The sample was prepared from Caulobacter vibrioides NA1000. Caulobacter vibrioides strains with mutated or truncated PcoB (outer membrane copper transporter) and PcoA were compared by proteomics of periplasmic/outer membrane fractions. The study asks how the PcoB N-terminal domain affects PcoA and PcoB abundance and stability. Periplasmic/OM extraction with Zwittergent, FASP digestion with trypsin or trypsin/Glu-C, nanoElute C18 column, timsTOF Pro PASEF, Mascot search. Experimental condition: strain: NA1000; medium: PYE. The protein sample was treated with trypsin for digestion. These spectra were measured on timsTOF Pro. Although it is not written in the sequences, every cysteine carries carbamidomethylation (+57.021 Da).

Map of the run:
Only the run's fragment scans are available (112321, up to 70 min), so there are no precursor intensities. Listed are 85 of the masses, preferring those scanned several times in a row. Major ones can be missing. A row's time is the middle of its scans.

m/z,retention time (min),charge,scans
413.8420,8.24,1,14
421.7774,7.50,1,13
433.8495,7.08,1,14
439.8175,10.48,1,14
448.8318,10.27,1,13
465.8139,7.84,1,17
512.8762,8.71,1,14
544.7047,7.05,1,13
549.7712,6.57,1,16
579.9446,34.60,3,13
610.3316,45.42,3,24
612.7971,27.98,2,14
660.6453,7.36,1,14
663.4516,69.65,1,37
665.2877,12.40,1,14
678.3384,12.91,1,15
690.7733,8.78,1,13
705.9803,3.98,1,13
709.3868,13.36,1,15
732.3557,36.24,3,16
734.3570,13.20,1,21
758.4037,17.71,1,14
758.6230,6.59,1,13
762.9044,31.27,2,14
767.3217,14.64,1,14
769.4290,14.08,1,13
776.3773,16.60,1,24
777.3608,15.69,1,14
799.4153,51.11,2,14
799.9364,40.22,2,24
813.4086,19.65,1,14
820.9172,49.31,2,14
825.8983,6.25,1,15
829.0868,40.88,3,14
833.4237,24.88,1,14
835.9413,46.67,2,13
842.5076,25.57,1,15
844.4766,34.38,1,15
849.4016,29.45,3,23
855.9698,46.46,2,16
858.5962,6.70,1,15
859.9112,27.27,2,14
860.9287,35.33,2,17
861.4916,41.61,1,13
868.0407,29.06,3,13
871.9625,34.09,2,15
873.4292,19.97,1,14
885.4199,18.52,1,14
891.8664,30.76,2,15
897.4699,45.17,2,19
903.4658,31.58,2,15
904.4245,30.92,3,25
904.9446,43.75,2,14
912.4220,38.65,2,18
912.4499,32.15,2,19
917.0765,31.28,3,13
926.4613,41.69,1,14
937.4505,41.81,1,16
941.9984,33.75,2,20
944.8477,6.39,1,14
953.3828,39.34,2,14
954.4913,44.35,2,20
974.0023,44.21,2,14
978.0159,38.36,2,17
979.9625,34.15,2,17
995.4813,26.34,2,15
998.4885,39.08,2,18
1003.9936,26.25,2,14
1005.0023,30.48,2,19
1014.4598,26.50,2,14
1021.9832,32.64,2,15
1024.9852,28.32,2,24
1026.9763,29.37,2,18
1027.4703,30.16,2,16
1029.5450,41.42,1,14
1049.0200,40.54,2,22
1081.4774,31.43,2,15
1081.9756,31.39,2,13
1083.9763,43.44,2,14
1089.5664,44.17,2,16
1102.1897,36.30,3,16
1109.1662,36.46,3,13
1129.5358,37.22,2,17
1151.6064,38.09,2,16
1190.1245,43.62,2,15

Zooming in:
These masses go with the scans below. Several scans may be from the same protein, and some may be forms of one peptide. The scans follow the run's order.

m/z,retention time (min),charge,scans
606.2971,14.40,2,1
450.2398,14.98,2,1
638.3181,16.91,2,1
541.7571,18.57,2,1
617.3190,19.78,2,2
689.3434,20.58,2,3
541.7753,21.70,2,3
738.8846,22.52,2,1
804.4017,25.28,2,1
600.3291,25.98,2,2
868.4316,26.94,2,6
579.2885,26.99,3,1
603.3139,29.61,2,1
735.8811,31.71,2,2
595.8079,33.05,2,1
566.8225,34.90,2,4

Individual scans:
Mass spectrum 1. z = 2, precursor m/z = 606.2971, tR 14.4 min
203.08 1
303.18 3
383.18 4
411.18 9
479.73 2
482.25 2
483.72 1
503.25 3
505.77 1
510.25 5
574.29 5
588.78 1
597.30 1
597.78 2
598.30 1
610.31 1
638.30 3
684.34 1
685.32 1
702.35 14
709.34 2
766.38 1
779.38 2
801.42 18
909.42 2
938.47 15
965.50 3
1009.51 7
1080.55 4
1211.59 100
Candidates:
#1 MAAHVQAAEQR, probability 99%
Fragment matches:
1211.59 p
801.42 y7
938.47 y8
702.35 y6
411.18 b4
1009.51 y9
510.25 b5
574.29 y5
1080.55 y10
383.18 a4
638.30 b6
303.18 y2
503.25 y4
482.25 a5
909.42 b9
597.78 p-NH3++
709.34 b7
684.34 y6-H2O
203.08 b2
685.32 y6-NH3
610.31 a6

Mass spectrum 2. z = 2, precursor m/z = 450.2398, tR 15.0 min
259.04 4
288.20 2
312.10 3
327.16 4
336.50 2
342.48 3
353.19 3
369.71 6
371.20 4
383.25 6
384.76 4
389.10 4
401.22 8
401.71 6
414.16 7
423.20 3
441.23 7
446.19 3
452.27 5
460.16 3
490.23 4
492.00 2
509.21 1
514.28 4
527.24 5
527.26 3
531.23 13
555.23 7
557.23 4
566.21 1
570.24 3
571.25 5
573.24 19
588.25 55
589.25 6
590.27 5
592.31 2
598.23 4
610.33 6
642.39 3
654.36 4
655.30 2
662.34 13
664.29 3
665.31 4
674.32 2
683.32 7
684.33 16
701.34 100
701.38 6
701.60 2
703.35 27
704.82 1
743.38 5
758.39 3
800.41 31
Candidates:
#1 VVLGCSHK, probability 99%
Fragment matches:
701.34 y6
588.25 y5
800.41 y7
531.23 y4
683.32 y6-H2O
441.23 p-H2O++
371.20 y3
570.24 y5-H2O
353.19 y3-H2O

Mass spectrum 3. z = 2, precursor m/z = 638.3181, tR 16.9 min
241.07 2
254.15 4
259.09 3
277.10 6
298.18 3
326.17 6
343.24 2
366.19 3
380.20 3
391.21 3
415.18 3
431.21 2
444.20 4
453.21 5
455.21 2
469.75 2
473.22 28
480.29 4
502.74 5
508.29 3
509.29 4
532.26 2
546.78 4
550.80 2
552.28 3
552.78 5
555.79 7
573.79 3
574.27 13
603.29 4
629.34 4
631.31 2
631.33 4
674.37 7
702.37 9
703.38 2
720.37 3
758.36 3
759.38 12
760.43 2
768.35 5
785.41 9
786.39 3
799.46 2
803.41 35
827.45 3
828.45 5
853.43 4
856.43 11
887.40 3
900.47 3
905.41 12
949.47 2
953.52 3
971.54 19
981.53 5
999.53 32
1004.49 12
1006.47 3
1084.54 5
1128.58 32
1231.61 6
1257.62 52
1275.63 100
Candidates:
#1 ATVVHGHTPVEE, probability 99%
Fragment matches:
1275.63 p
803.41 b8
1128.58 b11
999.53 b10
473.22 y4
971.54 a10
574.27 y5
1004.49 y9
905.41 y8
702.37 b7
785.41 b8-H2O
555.79 b11-H2O++
674.37 a7
277.10 y2
326.17 internal-PVE
768.35 y7
981.53 b10-H2O
502.74 y9++
453.21 y8++
254.15 b3-H2O
480.29 a5
444.20 y8-H2O++
887.40 y8-H2O
900.47 b9
298.18 internal-TPV
508.29 b5
552.28 y10++
455.21 y4-H2O

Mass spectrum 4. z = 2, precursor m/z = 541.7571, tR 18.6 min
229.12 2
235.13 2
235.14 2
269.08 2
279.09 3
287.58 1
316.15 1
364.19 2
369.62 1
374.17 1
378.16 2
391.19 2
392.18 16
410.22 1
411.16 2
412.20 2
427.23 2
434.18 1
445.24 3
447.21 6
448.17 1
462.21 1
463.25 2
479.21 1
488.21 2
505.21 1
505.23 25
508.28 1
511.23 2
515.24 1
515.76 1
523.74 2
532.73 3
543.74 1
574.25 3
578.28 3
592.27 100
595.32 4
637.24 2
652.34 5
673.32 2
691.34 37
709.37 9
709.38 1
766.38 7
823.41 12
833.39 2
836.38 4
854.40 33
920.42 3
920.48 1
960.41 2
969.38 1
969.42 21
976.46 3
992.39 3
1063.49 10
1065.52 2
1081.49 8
Candidates:
#1 IDYVSGGSER, probability 99%
Fragment matches:
592.27 y6
691.34 y7
854.40 y8
505.23 y5
969.42 y9
392.18 b3
836.38 y8-H2O
574.25 y6-H2O
279.09 internal-DY
578.28 b5
364.19 a3
378.16 internal-DYV
488.21 y5-NH3
673.32 y7-H2O
391.19 y3
229.12 b2
374.17 b3-H2O

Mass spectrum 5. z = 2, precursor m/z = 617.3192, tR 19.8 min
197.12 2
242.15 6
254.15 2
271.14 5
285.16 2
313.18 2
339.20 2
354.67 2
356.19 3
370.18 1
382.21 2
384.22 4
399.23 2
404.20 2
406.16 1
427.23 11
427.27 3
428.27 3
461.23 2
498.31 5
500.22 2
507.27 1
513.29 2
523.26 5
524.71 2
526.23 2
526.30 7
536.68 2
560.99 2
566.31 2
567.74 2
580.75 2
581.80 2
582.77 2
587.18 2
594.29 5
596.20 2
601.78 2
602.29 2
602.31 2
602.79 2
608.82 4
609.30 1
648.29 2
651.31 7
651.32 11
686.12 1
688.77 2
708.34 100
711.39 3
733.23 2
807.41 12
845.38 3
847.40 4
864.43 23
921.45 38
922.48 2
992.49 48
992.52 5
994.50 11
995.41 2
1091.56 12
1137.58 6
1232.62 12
Candidates:
#1 AAVAGGVGGANYAR, probability 99%
Fragment matches:
708.34 y7
992.49 y11
921.45 y10
864.43 y9
807.41 y8
1091.56 y12
427.23 b6
651.32 y6
526.30 b7
242.15 b3
594.29 y5
523.26 y4
847.40 y9-NH3
711.39 b10
399.23 a6
461.23 y10++
354.67 y7++
581.80 y13++
313.18 b4

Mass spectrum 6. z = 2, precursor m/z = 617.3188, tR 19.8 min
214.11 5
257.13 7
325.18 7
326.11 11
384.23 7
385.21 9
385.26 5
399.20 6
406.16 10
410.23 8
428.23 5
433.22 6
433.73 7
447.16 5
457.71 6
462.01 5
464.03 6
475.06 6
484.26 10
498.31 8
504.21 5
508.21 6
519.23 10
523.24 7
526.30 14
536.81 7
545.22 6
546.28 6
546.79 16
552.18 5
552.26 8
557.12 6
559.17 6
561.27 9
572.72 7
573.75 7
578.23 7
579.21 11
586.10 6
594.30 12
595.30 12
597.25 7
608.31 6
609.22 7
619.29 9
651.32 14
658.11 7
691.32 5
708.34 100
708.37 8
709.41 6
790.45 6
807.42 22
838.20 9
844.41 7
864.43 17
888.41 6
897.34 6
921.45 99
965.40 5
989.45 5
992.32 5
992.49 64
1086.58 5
Same precursor as scan 5 and at about the same time. The peaks in common include that scan's b7, y5, y6, y7, y8, y9, y10 and y11.
Candidates:
#1 AAVAGGVGGANYAR, probability 99%
Fragment matches:
708.34 y7
921.45 y10
992.49 y11
807.42 y8
864.43 y9
526.30 b7
651.32 y6
594.30 y5
546.28 y12++
608.31 p-H2O++
691.32 y7-NH3

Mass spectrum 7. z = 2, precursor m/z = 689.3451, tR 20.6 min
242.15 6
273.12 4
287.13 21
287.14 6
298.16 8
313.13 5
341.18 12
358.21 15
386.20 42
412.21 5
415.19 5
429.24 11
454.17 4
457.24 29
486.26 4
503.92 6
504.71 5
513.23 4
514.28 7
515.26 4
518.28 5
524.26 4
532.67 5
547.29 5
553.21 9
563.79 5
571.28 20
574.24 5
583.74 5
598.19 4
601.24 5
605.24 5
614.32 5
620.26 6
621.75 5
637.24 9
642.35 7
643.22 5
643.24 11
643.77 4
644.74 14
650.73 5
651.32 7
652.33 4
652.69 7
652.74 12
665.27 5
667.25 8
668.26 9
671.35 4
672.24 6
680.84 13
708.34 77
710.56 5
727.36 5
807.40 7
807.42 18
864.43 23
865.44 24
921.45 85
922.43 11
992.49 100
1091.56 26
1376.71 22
Compared with scan 5, the neutral mass is about 144.05 Da heavier. Shared peaks include scan 5's y6, y7, y8, y9, y10, y11 and y12. Moved by the same mass: that scan's b3 to 386.20 (b5 here), b4 to 457.24 (b6 here), b6 to 571.28 (b8 here).
Candidates:
#1 SGAAVAGGVGGANYAR, probability 90%
Fragment matches:
992.49 y11
921.45 y10
708.34 y7
386.20 b5
457.24 b6
1091.56 y12
864.43 y9
287.13 b4
571.28 b8
807.42 y8
358.21 a5
680.84 p-NH3++
429.24 a6
651.32 y6
242.15 internal-AAV
727.36 b10
652.33 b9-H2O

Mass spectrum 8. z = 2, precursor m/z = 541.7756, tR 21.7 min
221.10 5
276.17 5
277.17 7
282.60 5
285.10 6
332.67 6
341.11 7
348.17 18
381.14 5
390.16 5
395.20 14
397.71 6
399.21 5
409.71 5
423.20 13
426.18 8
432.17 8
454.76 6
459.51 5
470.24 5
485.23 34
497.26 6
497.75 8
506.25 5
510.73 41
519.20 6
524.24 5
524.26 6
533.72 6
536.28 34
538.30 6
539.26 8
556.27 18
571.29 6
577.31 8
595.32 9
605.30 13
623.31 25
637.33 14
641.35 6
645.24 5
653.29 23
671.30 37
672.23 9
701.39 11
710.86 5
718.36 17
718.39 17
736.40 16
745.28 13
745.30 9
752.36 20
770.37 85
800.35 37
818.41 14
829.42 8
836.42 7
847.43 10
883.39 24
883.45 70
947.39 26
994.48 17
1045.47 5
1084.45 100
Candidates:
#1 AQIVDAHTVE, probability 99%
Fragment matches:
770.37 y7
883.45 y8
671.30 y6
485.23 y4
653.29 y6-H2O
752.36 y7-H2O
348.17 y3
556.27 y5
718.36 b7-NH3
994.48 y9-NH3
818.41 b8-H2O
497.75 y9-NH3++
836.42 b8
497.26 y9-H2O++
409.71 b8-H2O++
506.25 y9++

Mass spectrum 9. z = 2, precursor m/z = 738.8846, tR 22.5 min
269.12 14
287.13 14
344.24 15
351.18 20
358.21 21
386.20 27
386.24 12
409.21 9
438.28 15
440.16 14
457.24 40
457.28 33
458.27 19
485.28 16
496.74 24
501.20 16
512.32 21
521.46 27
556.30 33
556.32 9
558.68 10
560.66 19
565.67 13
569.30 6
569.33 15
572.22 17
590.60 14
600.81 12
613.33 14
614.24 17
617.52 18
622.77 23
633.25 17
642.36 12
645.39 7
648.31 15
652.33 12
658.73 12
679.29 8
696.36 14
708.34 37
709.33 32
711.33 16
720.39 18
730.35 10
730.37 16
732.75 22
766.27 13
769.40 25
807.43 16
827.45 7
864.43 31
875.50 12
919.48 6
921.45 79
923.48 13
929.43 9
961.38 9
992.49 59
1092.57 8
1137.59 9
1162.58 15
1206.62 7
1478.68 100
Against scan 7, the neutral mass is about 99.08 Da heavier. Recurring here: scan 7's y7, y8, y9, y10 and y11. Moved by the same mass: scan 7's b4 to 386.20 (b5 here), b5 to 485.28 (b6 here), b6 to 556.32 (b7 here).
Candidates:
#1 VSGAAVAGGVGGANYAR, probability 99%
Fragment matches:
921.45 y10
992.49 y11
708.34 y7
864.43 y9
386.20 b5
769.40 b10
496.74 y11++
358.21 a5
730.37 p-NH3++
485.28 b6
807.43 y8
1162.58 y13
287.13 internal-SGAA
613.33 b8
652.33 b9-H2O
409.21 y3
556.32 b7

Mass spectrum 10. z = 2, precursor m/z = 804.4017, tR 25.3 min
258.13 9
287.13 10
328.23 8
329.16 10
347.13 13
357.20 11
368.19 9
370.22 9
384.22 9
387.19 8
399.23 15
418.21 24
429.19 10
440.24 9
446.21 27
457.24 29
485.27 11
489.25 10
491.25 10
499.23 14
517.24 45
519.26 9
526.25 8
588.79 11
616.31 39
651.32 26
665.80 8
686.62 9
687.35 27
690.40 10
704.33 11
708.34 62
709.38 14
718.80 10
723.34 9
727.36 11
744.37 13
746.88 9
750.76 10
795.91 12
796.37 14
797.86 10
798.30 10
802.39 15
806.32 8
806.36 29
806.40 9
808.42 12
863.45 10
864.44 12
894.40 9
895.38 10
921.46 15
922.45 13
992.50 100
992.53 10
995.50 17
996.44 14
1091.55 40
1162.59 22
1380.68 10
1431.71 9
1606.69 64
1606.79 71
Compared with scan 9, this peptide measures about 131.03 Da heavier. Recurring here: that scan's y7, y9, y10, y11 and y13. Moved by the same mass: scan 9's b5 to 517.24 (b6 here), b6 to 616.31 (b7 here), b7 to 687.35 (b8 here), b8 to 744.37 (b9 here).
Candidates:
#1 MVSGAAVAGGVGGANYAR, probability 90%
Fragment matches:
992.50 y11
708.34 y7
517.24 b6
1091.55 y12
616.31 b7
687.35 b8
446.21 b5
651.32 y6
1162.59 y13
921.46 y10
499.23 b6-H2O
744.37 b9
864.44 y9
489.25 a6

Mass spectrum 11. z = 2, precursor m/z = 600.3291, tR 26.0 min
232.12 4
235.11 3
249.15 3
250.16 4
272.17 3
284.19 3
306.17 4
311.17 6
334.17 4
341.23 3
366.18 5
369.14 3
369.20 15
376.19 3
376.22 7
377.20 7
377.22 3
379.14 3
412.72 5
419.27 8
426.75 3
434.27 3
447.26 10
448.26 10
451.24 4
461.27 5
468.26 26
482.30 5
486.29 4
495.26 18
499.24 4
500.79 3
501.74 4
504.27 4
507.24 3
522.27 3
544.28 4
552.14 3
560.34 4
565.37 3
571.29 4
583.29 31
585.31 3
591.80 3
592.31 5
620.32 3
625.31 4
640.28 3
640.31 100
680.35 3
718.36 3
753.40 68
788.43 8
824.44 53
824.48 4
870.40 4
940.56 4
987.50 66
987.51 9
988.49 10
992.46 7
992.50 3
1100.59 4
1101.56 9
Candidates:
#1 VLYAIGDVHGR, probability 99%
Fragment matches:
640.31 y6
753.40 y7
987.50 y9
824.44 y8
583.29 y5
468.26 y4
369.20 y3
447.26 b4
419.27 a4
376.22 b3
377.20 y7++
461.27 internal-LYAI
412.72 y8++
1100.59 y10
504.27 b10-H2O++
560.34 b5
451.24 y4-NH3
235.11 internal-YA

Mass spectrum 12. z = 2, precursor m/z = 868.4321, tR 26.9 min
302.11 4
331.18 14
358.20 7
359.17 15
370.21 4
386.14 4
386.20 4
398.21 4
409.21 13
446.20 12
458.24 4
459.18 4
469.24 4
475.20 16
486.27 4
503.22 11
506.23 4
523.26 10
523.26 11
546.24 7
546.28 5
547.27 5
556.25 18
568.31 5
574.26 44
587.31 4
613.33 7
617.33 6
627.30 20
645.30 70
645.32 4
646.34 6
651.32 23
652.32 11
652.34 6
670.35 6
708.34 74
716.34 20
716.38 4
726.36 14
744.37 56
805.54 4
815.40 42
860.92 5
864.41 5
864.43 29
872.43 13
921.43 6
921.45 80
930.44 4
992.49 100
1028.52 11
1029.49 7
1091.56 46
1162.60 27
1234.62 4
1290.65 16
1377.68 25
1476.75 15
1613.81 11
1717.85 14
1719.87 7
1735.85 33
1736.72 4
Compared with scan 10, this peptide measures about 128.06 Da heavier. Shared peaks include that scan's y6, y7, y9, y10, y11, y12 and y13. Moved by the same mass: that scan's b5 to 574.26 (b7 here), b6 to 645.30 (b8 here), b7 to 744.37 (b9 here), b8 to 815.40 (b10 here), b9 to 872.43 (b11 here).
Candidates:
#1 GAMVSGAAVAGGVGGANYAR, probability 99%
Fragment matches:
992.49 y11
921.45 y10
708.34 y7
645.30 b8
744.37 b9
1091.56 y12
574.26 b7
815.40 b10
1735.85 p
864.43 y9
1162.60 y13
1377.68 y16
651.32 y6
627.30 b8-H2O
556.25 b7-H2O
1290.65 y15
359.17 b4
1476.75 y17
726.36 b9-H2O
872.43 b11
409.21 y3
446.20 b5
503.22 b6
523.26 y4
1028.52 b13
716.38 a9

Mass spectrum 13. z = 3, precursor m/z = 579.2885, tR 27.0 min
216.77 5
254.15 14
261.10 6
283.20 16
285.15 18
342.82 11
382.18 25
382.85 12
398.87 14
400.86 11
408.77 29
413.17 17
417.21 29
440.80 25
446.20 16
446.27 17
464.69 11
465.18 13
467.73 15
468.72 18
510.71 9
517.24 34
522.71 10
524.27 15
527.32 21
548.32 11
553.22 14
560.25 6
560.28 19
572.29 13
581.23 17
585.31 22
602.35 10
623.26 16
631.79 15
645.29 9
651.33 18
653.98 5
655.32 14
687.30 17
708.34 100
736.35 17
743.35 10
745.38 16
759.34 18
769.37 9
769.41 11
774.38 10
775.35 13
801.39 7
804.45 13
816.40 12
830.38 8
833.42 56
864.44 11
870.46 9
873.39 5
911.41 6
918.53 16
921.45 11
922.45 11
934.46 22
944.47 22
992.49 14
The same neutral mass as scan 12, at another charge and at about the same time. The peaks in common include that scan's b5, b8, y6, y7, y9, y10 and y11.
Candidates:
#1 GAMVSGAAVAGGVGGANYAR, probability 90%
Fragment matches:
708.34 y7
560.28 y19+++
651.33 y6
446.20 b5
992.49 y11
864.44 y9
922.45 y10 M+1
921.45 y10
645.29 b8

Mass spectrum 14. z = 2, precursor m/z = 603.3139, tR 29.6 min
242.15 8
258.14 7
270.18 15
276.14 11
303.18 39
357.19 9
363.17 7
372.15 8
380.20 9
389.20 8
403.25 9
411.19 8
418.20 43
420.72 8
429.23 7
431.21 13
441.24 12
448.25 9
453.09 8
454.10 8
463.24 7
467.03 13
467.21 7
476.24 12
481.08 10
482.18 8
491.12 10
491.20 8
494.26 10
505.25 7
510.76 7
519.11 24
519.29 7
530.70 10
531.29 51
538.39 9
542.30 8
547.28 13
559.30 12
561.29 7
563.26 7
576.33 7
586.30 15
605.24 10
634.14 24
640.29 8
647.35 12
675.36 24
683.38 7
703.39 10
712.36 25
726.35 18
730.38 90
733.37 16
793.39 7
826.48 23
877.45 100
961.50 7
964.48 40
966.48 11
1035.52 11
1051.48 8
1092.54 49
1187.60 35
Candidates:
#1 LGASFQALDQR, probability 99%
Fragment matches:
877.45 y7
730.38 y6
531.29 y4
1092.54 y10
418.20 y3
964.48 y8
303.18 y2
586.30 b6-H2O
476.24 b5
1035.52 y9
448.25 a5
242.15 b3
363.17 internal-SFQ

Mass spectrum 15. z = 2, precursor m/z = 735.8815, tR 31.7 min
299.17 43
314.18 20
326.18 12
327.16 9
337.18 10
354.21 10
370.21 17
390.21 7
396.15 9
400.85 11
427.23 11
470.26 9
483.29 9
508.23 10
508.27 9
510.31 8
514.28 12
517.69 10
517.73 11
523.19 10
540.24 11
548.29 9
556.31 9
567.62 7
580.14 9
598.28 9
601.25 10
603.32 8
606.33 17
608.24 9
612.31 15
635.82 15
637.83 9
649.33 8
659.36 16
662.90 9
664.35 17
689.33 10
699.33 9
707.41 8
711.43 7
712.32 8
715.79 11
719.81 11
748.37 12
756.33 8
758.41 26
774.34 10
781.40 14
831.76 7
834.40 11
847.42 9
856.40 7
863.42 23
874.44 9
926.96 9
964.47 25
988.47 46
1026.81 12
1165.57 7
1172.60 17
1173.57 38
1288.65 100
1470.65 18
Candidates:
#1 NALAIDDVGEQVAR, probability 90%
Fragment matches:
988.47 y9
299.17 b3
758.41 y7
1172.60 y11
370.21 b4
659.36 y6
483.29 b5
856.40 y8-NH3

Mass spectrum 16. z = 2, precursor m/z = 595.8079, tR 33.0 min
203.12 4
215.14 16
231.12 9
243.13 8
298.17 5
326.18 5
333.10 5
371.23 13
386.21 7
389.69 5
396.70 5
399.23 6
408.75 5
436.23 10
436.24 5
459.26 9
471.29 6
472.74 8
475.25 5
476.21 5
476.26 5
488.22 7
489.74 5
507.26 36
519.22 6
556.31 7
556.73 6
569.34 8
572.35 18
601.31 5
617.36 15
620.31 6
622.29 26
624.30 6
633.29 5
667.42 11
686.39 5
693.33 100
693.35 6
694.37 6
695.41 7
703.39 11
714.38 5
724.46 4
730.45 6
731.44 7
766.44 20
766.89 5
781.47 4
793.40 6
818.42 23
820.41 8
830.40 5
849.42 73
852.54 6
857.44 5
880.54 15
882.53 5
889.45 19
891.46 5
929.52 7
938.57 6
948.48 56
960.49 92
Candidates:
#1 EIVGVADAFNR, probability 99%
Fragment matches:
693.33 y6
849.42 y8
948.48 y9
507.26 y4
622.29 y5
215.14 a2
371.23 a4
436.23 y3
243.13 b2
399.23 b4
396.70 y7++

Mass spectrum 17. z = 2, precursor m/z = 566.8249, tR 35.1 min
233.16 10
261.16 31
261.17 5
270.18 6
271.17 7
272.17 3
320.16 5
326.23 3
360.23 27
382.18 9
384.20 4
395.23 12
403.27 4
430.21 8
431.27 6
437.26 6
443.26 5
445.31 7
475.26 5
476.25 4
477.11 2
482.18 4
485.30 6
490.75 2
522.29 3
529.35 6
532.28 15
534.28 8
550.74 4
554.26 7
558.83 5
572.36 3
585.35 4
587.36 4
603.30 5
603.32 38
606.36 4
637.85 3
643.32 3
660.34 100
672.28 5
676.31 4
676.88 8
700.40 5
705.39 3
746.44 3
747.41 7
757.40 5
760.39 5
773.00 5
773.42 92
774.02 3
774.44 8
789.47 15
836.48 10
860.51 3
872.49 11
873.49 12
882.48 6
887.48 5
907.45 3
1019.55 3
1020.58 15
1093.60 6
Candidates:
#1 LFVIGAGSGGVR, probability 99%
Fragment matches:
660.34 y8
773.42 y9
603.32 y7
261.16 b2
360.23 b3
532.28 y6
873.49 y10 M+1
872.49 y10
233.16 a2
475.26 y5
643.32 y8-NH3
1019.55 y11

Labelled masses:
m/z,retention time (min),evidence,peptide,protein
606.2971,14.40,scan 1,MAAHVQAAEQR,podJ
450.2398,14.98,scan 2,VVLGCSHK,Glutathione reductase (A0A0H3C9N8)
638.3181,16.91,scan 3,ATVVHGHTPVEE,Metallophosphatase family protein (A0A0H3C3X6)
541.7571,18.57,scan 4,IDYVSGGSER,cdzD
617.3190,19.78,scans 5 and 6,AAVAGGVGGANYAR,cdzD
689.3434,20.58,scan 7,SGAAVAGGVGGANYAR,cdzD
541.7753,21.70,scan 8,AQIVDAHTVE,Glutathione reductase (A0A0H3C9N8)
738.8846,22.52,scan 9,VSGAAVAGGVGGANYAR,cdzD
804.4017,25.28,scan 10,MVSGAAVAGGVGGANYAR,cdzD
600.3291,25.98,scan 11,VLYAIGDVHGR,Metallophosphatase family protein (A0A0H3C3X6)
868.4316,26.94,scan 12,GAMVSGAAVAGGVGGANYAR,cdzD
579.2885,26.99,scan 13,GAMVSGAAVAGGVGGANYAR,cdzD
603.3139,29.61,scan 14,LGASFQALDQR,podJ
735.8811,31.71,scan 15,NALAIDDVGEQVAR,podJ
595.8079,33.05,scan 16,EIVGVADAFNR,podJ
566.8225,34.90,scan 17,LFVIGAGSGGVR,Glutathione reductase (A0A0H3C9N8)

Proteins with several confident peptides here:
- Scans 1, 14, 15 and 16: 4 peptides of Localization factor PodJL (podJ, B8GXA0). These scans cover residues 239-249, 306-316, 327-337 and 404-417 of its 974 residues.
- Scans 2, 8 and 17: 3 peptides of Glutathione reductase (CCNA_02387, A0A0H3C9N8). These scans cover residues 8-19, 115-124 and 232-239 of its 466 residues.
- Scans 3 and 11: 2 peptides of Metallophosphatase family protein (CCNA_00167, A0A0H3C3X6). These scans cover residues 29-39 and 217-228 of its 269 residues.
- Scans 4, 5, 6, 7, 9, 10, 12 and 13: 6 peptides of Killing protein CdzD (cdzD, A0A0H3J1I9). These scans cover residues 9-38 of its 84 residues.